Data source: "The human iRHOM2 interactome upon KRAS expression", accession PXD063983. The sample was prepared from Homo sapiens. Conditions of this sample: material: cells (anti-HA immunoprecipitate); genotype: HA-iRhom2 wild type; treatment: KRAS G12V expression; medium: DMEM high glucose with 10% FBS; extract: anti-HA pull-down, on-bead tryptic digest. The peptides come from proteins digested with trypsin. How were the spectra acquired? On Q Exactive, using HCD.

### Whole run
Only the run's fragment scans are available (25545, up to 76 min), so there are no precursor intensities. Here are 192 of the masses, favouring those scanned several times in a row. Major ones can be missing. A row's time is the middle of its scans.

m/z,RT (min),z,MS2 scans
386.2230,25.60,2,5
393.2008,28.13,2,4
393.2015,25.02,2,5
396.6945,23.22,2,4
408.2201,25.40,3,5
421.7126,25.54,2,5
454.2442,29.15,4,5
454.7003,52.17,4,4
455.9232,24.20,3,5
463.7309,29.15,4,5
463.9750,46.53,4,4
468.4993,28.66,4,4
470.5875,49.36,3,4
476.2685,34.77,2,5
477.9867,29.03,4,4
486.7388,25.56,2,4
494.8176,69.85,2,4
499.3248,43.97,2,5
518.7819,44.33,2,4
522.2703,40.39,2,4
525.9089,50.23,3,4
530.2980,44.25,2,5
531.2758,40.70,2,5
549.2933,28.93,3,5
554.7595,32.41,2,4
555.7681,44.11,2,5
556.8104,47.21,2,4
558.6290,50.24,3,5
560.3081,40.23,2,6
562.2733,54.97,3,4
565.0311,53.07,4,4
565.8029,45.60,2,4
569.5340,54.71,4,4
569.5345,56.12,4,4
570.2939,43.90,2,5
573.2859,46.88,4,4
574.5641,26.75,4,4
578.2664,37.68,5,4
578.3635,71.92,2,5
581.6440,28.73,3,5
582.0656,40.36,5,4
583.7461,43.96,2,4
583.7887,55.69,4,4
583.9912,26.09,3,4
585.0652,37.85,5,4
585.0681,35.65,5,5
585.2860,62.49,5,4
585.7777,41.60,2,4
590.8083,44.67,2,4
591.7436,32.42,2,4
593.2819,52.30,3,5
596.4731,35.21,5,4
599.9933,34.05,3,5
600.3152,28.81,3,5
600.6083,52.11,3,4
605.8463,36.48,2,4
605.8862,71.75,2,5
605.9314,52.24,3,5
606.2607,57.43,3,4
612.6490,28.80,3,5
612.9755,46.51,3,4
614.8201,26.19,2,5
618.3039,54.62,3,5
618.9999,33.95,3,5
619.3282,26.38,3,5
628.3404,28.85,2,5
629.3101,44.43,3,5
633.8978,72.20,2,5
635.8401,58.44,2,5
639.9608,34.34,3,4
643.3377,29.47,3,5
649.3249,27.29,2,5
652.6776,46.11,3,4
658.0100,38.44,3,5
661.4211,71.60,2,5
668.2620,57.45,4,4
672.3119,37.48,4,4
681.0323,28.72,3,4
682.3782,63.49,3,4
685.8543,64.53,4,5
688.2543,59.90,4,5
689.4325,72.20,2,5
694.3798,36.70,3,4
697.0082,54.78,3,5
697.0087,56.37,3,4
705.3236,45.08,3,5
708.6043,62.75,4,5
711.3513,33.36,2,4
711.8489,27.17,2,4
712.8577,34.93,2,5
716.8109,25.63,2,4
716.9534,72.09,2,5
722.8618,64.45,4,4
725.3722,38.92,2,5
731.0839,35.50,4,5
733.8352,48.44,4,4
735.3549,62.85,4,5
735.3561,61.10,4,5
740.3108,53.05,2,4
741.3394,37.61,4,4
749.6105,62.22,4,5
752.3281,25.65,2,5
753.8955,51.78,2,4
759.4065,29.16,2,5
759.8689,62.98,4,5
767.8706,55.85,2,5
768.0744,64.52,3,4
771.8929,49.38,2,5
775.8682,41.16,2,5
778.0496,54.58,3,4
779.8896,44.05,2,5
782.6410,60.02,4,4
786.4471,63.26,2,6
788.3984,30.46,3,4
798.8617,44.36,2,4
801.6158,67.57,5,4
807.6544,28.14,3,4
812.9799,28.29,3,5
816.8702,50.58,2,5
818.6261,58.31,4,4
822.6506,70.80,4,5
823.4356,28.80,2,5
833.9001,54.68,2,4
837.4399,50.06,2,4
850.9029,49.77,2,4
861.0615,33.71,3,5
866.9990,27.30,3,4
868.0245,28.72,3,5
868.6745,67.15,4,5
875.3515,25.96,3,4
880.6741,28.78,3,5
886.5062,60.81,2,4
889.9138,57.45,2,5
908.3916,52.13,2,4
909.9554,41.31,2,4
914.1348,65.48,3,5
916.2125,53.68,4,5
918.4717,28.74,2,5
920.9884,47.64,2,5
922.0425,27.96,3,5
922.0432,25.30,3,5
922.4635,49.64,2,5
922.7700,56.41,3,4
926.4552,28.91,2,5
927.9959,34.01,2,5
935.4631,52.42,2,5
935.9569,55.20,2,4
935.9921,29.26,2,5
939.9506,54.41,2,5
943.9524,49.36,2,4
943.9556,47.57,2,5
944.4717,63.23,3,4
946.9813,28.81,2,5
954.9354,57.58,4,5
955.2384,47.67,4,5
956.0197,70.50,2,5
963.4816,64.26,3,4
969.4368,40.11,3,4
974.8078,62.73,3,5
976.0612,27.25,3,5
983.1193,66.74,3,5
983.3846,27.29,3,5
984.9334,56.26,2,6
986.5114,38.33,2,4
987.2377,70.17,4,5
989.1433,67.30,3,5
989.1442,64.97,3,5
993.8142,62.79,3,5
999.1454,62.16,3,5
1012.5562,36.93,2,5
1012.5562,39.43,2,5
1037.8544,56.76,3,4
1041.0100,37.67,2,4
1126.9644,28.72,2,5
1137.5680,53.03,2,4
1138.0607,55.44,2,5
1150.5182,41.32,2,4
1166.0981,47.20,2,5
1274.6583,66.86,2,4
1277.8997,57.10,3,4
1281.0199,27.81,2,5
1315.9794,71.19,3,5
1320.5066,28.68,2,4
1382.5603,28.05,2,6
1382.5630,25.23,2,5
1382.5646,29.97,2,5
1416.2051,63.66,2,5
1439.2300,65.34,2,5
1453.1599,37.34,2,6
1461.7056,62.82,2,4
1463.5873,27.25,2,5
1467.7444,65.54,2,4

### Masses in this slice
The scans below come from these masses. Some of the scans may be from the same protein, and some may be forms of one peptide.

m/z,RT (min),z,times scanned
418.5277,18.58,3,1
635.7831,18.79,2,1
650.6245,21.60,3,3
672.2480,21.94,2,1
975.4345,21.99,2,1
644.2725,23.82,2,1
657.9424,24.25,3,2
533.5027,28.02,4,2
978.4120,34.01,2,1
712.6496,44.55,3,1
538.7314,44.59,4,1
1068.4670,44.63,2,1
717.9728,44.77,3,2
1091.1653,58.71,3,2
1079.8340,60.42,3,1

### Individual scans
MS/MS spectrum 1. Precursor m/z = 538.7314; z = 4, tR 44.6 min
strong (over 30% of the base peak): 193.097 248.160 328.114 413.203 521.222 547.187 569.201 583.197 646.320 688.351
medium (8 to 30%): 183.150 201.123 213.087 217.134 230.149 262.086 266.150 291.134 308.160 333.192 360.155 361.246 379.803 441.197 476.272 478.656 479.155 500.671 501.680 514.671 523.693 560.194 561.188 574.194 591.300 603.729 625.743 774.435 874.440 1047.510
Matches:
- TC[+57.0215]EEPASSGAHIWPDDITK with a calcium ion in place of two protons (+37.947 Da); the site is not settled	0.40
- anything else	0.60
Fragment annotation:
int(PDD) 328.114
y6 688.351
b11²⁺ 583.197
y2 248.160
y4 476.272
y16⁴⁺ 441.197
b2 262.086
y5 591.300
b11-H2O²⁺ 574.194
y3 361.246
y2-H2O 230.149
y7 874.440

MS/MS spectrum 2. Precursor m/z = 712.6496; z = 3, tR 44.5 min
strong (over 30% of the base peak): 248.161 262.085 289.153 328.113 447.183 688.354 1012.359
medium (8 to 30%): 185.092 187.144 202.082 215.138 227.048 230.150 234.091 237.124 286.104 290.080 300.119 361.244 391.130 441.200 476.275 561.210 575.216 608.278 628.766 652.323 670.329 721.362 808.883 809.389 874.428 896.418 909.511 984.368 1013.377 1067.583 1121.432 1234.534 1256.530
Matches:
- TC[+57.0215]EEPASSGAHIWPDDITK plus a sodium ion in place of a proton (+21.982 Da), site not determined	0.90
Fragment annotation:
y6 688.354
b2 262.085
y2 248.161
int(PDD) 328.113
b10 1012.359
y7 874.428
a10 984.368
b11²⁺ 575.216
int(PDDI) 441.200
y3 361.244
y2-H2O 230.150
b3 391.130
y4 476.275
a2 234.091
y12²⁺ 670.329

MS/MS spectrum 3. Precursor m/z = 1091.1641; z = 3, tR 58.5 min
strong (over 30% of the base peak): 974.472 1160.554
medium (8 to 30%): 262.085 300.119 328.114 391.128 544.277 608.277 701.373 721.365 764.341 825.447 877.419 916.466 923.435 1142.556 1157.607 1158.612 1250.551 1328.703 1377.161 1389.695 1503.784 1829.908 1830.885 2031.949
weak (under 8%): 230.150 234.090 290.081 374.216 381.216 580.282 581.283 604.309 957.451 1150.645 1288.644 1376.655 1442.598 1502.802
Matches:
- TC[+57.0215]EEPASSGAHIW[+15.9949]PDDITKWPIC[+57.0215]TEQAR	0.65
- anything else	0.35
Fragment annotation:
y8 974.472
y9 1160.554
b2 262.085
b3 391.128
y15 1829.908
y24²⁺ M+1 1377.161
y6 764.341
int(PDD) 328.114
y11 1389.695
y7 877.419
y9-H2O 1142.556
y16 2031.949
y3 374.216
y5 604.309
a2 234.090
y24²⁺ 1376.655
int(TK) 230.150
y10 1288.644
y8-NH3 957.451
int(C[+57.0215]E) 290.081
b13 1442.598

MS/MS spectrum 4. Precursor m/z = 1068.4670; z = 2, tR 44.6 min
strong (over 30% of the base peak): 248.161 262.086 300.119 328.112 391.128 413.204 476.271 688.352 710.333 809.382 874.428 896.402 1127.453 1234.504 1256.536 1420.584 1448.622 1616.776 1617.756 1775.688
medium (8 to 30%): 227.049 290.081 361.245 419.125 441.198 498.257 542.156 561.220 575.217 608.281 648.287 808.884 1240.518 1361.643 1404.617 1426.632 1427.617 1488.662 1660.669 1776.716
The same neutral mass as scan 2, at another charge and at about the same time. A modification may sit on another residue here, which would move the fragments between the two sites. The peaks in common include that scan's b2, b3, y2, y3 and y4.
Matches:
- TC[+57.0215]EEPASSGAHIWPDDITK, carrying a sodium ion in place of a proton (+21.982 Da) at an undetermined site	0.90
Fragment annotation:
y15 1616.776
b2 262.086
y2 248.161
b3 391.128
y6 710.333
y4 476.271
y7 896.402
b16 1775.688
y15²⁺ M+1 809.382
b11 1127.453
y15²⁺ 808.884
int(C[+57.0215]EE) 419.125
b15 1660.669
int(C[+57.0215]E) 290.081
b12 1240.518
y3 361.245
y12 1361.643

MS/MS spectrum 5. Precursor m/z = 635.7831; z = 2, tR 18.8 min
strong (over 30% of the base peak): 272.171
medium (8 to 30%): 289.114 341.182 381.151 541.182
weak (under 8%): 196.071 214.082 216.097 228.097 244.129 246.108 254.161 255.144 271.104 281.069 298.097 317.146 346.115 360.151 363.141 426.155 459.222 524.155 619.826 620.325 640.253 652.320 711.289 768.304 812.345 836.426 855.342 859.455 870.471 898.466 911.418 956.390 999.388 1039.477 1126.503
Matches:
- [+43.0058]-TSGAVC[+57.0215]HQDPR	0.90
Fragment annotation:
y2 272.171
b3 289.114
int(HQD) 381.151
int(C[+57.0215]HQD) 541.182
b3-H2O 271.104
b4 360.151
int(C[+57.0215]H) 298.097
y2-NH3 255.144
y6 812.345
b9 999.388
y2-H2O 254.161
y5 652.320
int(C[+57.0215]HQ) 426.155
y7 911.418
y9 1039.477
int(SGA) 216.097
y10 1126.503
b2-H2O 214.082
b5 459.222

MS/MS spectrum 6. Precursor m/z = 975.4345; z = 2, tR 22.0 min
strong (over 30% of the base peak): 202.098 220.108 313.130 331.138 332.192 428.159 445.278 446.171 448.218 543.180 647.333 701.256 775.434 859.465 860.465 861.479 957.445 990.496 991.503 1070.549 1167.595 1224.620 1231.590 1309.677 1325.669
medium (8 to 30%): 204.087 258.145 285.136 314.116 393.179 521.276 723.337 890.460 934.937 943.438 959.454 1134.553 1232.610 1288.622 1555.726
Matches:
- W[+15.9949]QDDTGPPM[+15.9949]DKSDLGQK	0.70
- anything else	0.30
Fragment annotation:
y11-CH4SO 1167.595
y4 445.278
b2 331.138
y3 332.192
b2-H2O 313.130
y7 775.434
y6 647.333
b4-H2O 543.180
y10-CH4SO 1070.549
y12-CH4SO 1224.620
y11 1231.590
b3-H2O 428.159
y13-CH4SO 1325.669
b3 446.171
b6-H2O 701.256
y2-NH3 258.145
y10 1134.553
b2-NH3 314.116
y8 890.460
parent-CH4SO²⁺ 943.438
y15-CH4SO 1555.726
y12 1288.622

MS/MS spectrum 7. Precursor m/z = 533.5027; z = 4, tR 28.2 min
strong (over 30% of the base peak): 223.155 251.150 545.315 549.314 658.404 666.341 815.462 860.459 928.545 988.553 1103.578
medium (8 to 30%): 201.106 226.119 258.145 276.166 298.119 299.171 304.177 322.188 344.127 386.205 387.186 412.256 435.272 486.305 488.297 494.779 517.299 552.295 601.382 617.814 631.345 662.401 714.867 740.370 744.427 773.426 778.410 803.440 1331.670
Matches:
- WQDDTGPPMDKSDLGQK[+57.0215]R	0.70
- anything else	0.30
Fragment annotation:
y11²⁺ 666.341
y7 860.459
y5 658.404
y4 545.315
y9 1103.578
y8 988.553
y12²⁺ 714.867
y6 773.426
y10²⁺ 617.814
int(PMD) 344.127
int(LGQ) 299.171
y3 488.297
b2-NH3 298.119
y9²⁺ 552.295
y11 1331.670
y8²⁺ 494.779

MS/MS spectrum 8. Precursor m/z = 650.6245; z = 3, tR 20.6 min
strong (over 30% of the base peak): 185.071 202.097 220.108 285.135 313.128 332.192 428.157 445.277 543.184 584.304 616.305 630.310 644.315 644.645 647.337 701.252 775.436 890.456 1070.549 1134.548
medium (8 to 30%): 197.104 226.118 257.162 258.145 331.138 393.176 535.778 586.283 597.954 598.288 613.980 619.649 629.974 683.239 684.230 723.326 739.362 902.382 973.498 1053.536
Matches:
- W[+15.9949]QDDTGPPM[+15.9949]DKSDLGQK	0.70
- anything else	0.30
Fragment annotation:
y10-CH4SO 1070.549
b6-H2O 701.252
y4 445.277
y6-NH3 630.310
b2-H2O 313.128
b3-H2O 428.157
b4-H2O 543.184
y11-CH4SO²⁺ 584.304
y7 775.436
y3 332.192
y6 647.337
y10 1134.548
y8 890.456
y11²⁺ 616.305
y9-CH4SO 973.498
y2-NH3 258.145
b2 331.138
b16²⁺ 902.382
y2-H2O 257.162

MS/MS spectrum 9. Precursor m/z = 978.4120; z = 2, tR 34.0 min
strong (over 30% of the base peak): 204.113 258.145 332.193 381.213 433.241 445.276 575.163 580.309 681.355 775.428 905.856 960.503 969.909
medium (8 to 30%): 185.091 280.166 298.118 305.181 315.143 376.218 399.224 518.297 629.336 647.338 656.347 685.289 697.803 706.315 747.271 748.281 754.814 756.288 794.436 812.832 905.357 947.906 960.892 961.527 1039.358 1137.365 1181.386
Matches:
- WQDDTGPPMDKSDLGQK, carrying a calcium ion in place of two protons (+37.947 Da) at an undetermined site	0.40
- anything else	0.60
Fragment annotation:
y4 445.276
y3 332.193
y7 775.428
parent-NH3²⁺ 969.909
b16²⁺ M+1 905.856
y2-NH3 258.145
y6 647.338
b16²⁺ 905.357
y13-NH3²⁺ 697.803
b10 1181.386
b2-NH3 298.118
y13²⁺ 706.315
b13-H2O²⁺ 747.271
b14²⁺ 812.832
b13²⁺ 756.288
y6-H2O 629.336
y14-H2O²⁺ 754.814
b2 315.143

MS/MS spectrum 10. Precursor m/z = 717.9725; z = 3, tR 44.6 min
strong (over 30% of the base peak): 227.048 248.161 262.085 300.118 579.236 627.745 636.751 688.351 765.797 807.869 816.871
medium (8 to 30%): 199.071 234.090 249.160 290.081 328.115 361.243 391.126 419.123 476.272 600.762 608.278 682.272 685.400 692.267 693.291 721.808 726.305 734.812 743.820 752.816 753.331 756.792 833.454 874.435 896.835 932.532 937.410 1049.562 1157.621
Matches:
- TC[+57.0215]EEPASSGAHIWPDDITK with a calcium ion in place of two protons (+37.947 Da); the site is not settled	0.40
- anything else	0.60
Fragment annotation:
b2 262.085
y15²⁺ 816.871
y2 248.161
y15-H2O²⁺ 807.869
b3 391.126
a2 234.090
int(C[+57.0215]EE) 419.123
y6 726.305
y4 476.272
y17-NH3²⁺ 937.410
y10-H2O²⁺ 608.278
y3 361.243
b14-H2O²⁺ 753.331

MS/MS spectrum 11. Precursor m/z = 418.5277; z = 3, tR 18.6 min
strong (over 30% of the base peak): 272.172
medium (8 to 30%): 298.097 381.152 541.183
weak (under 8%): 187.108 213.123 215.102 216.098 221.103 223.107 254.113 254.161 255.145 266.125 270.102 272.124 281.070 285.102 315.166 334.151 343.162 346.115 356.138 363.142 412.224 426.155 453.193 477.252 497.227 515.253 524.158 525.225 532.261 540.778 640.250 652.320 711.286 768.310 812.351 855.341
Relative to scan 5, this peptide measures about 16.99 Da lighter. Shared peaks include that scan's y2, y5 and y6. Moved by the same mass: scan 5's b3 to 272.124, b4 to 343.162.
Matches:
- [+26.0157]-TSGAVC[+57.0215]HQDPR	0.85
- anything else	0.15
Fragment annotation:
y2 272.172
int(C[+57.0215]HQD) 541.183
int(HQD) 381.152
int(C[+57.0215]H) 298.097
y2-NH3 255.145
a2 187.108
int(SGA) 216.098
b3 272.124
y2-H2O 254.161
b4 343.162
int(C[+57.0215]HQ) 426.155
y5 652.320
y6 812.351
a4 315.166
int(C[+57.0215]H-CO) 270.102
int(HQ) 266.125
y4 515.253
b2 215.102
int(VC[+57.0215]HQ) 525.225
b3-H2O 254.113

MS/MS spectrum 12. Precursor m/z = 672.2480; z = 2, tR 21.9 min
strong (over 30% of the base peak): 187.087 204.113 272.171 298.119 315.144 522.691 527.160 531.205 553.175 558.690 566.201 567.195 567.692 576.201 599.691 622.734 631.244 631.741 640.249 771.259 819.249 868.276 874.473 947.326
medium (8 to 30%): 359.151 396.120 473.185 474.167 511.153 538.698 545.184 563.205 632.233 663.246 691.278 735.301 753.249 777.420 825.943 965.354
Matches: no confident match

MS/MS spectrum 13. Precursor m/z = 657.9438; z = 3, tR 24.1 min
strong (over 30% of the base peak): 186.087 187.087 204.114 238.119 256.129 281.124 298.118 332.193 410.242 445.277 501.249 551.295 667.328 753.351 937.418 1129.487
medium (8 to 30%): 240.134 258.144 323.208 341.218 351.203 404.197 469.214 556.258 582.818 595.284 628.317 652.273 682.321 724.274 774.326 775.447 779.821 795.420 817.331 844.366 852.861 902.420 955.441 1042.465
Matches:
- WQDDTGPPM[+15.9949]DKSDLGQK with a potassium ion in place of a proton (+37.956 Da); the site is not settled	0.40
- anything else	0.60
Fragment annotation:
y4 445.277
y3 332.193
b2-NH3 298.118
parent-NH3³⁺ 652.273
y2-NH3 258.144

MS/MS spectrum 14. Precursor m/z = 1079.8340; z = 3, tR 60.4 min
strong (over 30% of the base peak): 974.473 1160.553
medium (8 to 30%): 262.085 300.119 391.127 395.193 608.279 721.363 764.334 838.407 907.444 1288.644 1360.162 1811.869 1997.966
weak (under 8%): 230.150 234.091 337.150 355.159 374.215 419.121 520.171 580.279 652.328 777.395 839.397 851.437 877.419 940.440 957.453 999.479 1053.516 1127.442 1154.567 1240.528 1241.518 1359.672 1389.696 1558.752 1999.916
Matches:
- TC[+57.0215]EEPASSGAHIWPD[-18.0106]DITKWPIC[+57.0215]TEQAR	0.20
- TC[+57.0215]EEPASSGAHIWPDD[-18.0106]ITKWPIC[+57.0215]TEQAR	0.20
- anything else	0.60
Fragment annotation for the leading candidate:
y8 974.473
y9 1160.553
b2 262.085
y15 1811.869
b3 391.127
y16 1997.966
y6 764.334
y10 1288.644
y7 877.419
b11 1127.442
b4 520.171
a2 234.091
y8-NH3 957.453
y3 374.215
int(TK) 230.150
int(PD[-18.0106]DITK) 652.328
b12 1240.528
y11 1389.696
y16²⁺ 999.479
int(C[+57.0215]EE) 419.121

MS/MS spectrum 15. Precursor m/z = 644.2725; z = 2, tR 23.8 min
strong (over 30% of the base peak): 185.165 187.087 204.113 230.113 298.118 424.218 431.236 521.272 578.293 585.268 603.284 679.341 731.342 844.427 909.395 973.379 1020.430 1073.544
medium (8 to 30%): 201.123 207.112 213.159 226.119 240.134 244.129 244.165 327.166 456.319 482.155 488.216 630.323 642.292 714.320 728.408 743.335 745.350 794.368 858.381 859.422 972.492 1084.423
Matches:
- WQDDTGPPM[+15.9949]D[-18.0106]K	0.75
- anything else	0.25
Fragment annotation:
y5-CH4SO 521.272
y9-CH4SO 909.395
y5 585.268
y6-CH4SO 578.293
y7-CH4SO 679.341
b2-NH3 298.118
y4-CH4SO 424.218
y9 973.379
y8-CH4SO 794.368
y6 642.292
y7 743.335
y4 488.216
y10-NH3 1084.423
y2-H2O 226.119
y2 244.129
y3-CH4SO 327.166

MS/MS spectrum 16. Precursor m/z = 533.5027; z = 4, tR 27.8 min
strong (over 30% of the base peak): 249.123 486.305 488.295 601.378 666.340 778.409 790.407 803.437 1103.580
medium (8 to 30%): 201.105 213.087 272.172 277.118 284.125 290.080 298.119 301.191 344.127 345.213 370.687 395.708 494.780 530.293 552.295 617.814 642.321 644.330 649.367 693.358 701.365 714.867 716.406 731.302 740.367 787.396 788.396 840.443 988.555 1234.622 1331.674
Matches:
- WQDDTGPPMDK[+57.0215]SDLGQKR	0.90
Fragment annotation:
y11²⁺ 666.340
y7 803.437
y5 601.378
y4 488.295
y9 1103.580
y8 988.555
y12²⁺ 714.867
y10²⁺ 617.814
y9²⁺ 552.295
y6 716.406
y8²⁺ 494.780
b2-NH3 298.119
int(PMD) 344.127
y5²⁺ 301.191
y11 1331.674
int(PMDK[+57.0215]SD) 731.302
y10 1234.622

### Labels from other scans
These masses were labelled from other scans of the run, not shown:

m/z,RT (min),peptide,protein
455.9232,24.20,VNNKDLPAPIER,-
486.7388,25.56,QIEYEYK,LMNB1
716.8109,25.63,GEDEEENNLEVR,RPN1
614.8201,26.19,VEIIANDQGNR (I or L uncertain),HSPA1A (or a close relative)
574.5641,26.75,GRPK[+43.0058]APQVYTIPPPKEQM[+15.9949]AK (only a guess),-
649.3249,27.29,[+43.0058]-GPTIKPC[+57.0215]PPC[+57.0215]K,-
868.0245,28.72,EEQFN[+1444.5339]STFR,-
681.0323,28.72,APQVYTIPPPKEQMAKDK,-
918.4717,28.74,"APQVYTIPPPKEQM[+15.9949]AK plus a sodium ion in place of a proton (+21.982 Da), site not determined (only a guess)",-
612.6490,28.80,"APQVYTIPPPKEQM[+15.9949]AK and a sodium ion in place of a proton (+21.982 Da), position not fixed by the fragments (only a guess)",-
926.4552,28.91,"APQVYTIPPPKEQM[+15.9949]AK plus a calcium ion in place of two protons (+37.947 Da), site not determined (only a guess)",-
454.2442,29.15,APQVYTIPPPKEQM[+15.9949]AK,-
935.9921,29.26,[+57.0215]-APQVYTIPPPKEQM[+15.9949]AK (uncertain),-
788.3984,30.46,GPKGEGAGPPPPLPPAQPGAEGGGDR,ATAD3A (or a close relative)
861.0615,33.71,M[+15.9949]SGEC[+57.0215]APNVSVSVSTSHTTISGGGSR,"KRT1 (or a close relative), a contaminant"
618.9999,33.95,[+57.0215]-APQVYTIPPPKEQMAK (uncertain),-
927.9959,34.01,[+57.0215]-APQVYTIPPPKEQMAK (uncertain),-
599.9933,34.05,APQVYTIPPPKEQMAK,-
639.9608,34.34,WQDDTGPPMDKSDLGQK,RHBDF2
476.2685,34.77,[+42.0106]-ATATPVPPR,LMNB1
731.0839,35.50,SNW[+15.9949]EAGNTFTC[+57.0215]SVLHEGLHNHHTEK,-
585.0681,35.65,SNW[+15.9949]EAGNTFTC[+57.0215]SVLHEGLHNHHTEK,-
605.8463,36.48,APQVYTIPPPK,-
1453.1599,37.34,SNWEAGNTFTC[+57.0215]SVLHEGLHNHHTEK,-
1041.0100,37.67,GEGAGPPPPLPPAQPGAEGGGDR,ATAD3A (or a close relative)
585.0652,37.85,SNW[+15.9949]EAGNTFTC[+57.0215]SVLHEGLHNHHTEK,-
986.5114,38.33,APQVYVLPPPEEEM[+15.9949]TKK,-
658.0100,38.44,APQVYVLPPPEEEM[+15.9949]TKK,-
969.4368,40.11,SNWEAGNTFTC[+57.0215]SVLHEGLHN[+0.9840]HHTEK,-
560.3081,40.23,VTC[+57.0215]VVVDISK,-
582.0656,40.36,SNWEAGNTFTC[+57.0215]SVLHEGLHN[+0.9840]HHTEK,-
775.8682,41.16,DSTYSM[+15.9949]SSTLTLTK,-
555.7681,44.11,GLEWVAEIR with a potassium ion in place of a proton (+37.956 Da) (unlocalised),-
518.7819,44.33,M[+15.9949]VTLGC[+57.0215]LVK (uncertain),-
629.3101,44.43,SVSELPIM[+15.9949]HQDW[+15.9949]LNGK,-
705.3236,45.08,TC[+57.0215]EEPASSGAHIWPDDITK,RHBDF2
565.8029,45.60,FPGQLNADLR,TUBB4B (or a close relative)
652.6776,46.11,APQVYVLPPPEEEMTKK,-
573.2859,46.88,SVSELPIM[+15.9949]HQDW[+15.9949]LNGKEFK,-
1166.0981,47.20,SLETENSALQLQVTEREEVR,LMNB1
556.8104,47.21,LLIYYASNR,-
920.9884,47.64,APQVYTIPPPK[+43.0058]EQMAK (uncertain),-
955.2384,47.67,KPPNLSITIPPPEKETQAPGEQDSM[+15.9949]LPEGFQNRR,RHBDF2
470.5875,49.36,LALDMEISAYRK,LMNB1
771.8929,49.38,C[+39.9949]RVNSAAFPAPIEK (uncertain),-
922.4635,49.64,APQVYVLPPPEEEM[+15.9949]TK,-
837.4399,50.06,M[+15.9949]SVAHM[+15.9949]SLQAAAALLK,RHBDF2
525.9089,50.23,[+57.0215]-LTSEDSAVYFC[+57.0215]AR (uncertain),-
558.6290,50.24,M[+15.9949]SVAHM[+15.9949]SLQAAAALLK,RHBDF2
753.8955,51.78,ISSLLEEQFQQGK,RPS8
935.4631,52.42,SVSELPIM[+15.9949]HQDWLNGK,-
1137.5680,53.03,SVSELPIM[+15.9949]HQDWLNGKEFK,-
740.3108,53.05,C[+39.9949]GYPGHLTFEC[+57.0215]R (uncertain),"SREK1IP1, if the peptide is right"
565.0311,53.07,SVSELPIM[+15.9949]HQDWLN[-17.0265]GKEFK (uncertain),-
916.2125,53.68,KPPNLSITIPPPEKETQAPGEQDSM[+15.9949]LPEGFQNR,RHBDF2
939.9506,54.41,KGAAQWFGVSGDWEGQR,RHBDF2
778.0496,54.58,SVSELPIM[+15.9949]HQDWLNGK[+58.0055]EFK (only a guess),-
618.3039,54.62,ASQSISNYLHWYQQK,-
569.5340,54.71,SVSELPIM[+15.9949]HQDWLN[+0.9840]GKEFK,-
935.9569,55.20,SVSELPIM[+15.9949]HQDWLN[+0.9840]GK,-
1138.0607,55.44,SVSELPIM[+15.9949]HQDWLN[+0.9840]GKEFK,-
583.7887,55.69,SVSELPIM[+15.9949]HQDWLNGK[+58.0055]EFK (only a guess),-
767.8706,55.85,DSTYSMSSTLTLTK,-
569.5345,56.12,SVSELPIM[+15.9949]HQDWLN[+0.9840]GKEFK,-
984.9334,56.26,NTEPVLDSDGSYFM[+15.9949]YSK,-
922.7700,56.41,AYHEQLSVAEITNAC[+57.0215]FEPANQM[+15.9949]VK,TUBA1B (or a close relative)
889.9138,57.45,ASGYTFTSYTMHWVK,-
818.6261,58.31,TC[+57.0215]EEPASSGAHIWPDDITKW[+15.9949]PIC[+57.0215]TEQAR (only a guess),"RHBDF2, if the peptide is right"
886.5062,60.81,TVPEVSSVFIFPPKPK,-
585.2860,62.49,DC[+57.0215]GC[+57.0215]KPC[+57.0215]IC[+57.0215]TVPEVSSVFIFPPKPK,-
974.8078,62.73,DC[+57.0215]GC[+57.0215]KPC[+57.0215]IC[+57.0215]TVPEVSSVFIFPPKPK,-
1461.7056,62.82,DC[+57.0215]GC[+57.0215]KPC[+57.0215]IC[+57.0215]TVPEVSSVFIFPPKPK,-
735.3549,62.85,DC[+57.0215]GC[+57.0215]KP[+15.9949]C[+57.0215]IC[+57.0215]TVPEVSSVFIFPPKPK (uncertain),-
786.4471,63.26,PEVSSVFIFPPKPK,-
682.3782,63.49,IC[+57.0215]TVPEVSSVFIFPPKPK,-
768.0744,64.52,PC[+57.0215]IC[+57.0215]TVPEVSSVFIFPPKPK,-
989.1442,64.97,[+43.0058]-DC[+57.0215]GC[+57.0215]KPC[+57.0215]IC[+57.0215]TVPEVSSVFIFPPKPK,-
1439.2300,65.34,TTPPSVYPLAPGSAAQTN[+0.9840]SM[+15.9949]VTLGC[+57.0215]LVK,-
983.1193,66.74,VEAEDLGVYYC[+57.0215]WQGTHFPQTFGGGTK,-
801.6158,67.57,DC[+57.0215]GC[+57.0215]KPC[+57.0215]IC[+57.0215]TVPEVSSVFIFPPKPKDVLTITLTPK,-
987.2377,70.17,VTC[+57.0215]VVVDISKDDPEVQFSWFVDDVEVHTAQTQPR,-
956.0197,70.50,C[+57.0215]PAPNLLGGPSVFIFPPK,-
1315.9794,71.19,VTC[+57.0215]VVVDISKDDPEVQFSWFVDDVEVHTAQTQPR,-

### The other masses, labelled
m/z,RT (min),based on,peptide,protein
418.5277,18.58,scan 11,[+26.0157]-TSGAVC[+57.0215]HQDPR,RHBDF2
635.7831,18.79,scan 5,[+43.0058]-TSGAVC[+57.0215]HQDPR,RHBDF2
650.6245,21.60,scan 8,W[+15.9949]QDDTGPPM[+15.9949]DKSDLGQK (uncertain),"RHBDF2, if the peptide is right"
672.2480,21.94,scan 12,not assigned,-
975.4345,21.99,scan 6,W[+15.9949]QDDTGPPM[+15.9949]DKSDLGQK (uncertain),"RHBDF2, if the peptide is right"
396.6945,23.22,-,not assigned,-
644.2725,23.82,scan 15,WQDDTGPPM[+15.9949]D[-18.0106]K (uncertain),"RHBDF2, if the peptide is right"
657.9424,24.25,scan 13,WQDDTGPPM[+15.9949]DKSDLGQK with a potassium ion in place of a proton (+37.956 Da); the site is not settled (only a guess),"RHBDF2, if the peptide is right"
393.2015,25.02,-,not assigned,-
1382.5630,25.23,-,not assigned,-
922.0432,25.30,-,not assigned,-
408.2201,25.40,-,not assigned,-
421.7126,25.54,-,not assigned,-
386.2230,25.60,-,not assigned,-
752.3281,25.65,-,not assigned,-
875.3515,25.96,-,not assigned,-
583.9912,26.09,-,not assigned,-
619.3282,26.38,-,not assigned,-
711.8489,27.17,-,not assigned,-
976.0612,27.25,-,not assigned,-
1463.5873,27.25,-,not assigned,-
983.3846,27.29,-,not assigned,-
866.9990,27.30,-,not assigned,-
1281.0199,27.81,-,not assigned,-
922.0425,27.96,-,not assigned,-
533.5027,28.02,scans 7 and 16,WQDDTGPPMDK[+57.0215]SDLGQKR,RHBDF2
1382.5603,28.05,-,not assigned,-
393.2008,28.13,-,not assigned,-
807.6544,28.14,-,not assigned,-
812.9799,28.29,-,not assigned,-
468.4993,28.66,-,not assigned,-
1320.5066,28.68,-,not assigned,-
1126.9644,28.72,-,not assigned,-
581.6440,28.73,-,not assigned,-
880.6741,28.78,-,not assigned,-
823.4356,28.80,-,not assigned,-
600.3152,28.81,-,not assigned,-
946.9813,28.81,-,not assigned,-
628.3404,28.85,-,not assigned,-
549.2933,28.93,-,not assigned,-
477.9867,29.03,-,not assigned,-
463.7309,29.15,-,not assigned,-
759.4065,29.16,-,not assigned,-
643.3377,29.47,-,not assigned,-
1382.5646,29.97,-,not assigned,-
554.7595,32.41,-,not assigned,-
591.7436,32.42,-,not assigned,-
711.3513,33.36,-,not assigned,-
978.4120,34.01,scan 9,"WQDDTGPPMDKSDLGQK and a calcium ion in place of two protons (+37.947 Da), position not fixed by the fragments (only a guess)","RHBDF2, if the peptide is right"
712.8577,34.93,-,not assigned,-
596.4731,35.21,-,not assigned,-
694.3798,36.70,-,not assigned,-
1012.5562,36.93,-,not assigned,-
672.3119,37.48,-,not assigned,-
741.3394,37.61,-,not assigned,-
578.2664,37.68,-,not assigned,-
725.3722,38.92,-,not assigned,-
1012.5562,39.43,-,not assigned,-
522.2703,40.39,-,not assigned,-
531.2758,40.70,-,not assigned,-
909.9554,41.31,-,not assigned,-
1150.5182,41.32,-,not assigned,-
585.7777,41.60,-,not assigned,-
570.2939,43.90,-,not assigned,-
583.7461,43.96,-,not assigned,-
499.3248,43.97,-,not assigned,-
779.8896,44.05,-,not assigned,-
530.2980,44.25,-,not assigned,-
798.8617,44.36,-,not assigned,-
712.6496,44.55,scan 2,"TC[+57.0215]EEPASSGAHIWPDDITK, carrying a sodium ion in place of a proton (+21.982 Da) at an undetermined site",RHBDF2
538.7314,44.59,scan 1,TC[+57.0215]EEPASSGAHIWPDDITK with a calcium ion in place of two protons (+37.947 Da); the site is not settled (only a guess),"RHBDF2, if the peptide is right"
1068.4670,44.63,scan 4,TC[+57.0215]EEPASSGAHIWPDDITK with a sodium ion in place of a proton (+21.982 Da) (unlocalised),RHBDF2
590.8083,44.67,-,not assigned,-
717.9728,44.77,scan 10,TC[+57.0215]EEPASSGAHIWPDDITK + a calcium ion in place of two protons (+37.947 Da) (site open) (only a guess),"RHBDF2, if the peptide is right"
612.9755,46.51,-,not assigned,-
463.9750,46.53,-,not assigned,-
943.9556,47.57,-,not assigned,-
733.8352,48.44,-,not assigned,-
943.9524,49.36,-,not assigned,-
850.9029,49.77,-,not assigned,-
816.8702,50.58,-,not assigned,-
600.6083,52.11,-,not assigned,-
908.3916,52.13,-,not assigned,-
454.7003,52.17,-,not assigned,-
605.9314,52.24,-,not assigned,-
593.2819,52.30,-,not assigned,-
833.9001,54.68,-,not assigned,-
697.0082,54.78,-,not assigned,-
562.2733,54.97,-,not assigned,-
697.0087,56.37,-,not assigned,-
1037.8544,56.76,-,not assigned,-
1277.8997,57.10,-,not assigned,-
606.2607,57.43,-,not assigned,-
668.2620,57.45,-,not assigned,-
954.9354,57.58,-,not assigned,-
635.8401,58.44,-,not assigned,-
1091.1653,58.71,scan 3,TC[+57.0215]EEPASSGAHIW[+15.9949]PDDITKWPIC[+57.0215]TEQAR (uncertain),"RHBDF2, if the peptide is right"
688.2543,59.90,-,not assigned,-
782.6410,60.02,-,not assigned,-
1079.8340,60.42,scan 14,TC[+57.0215]EEPASSGAHIWPD[-18.0106]DITKWPIC[+57.0215]TEQAR (only a guess),"RHBDF2, if the peptide is right"
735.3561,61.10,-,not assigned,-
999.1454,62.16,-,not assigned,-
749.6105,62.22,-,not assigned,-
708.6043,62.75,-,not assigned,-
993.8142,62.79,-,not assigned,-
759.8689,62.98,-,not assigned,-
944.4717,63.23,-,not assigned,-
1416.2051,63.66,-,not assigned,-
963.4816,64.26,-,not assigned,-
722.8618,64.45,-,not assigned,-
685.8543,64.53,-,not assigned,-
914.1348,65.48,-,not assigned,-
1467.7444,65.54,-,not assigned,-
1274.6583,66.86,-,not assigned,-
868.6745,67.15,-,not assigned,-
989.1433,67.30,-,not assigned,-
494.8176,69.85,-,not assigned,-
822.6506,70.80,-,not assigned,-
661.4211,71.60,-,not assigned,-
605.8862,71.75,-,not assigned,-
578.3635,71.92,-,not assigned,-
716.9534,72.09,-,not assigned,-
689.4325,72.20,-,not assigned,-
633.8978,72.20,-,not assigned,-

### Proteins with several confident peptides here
- Scans 2, 4, 5, 11 and 16: 3 peptides of Inactive rhomboid protein 2 (RHBDF2, Q6PJF5). These scans cover residues 526-573 of its 856 residues. Scans 1, 3, 6, 7, 8, 9, 10, 13, 14 and 15 may belong here too.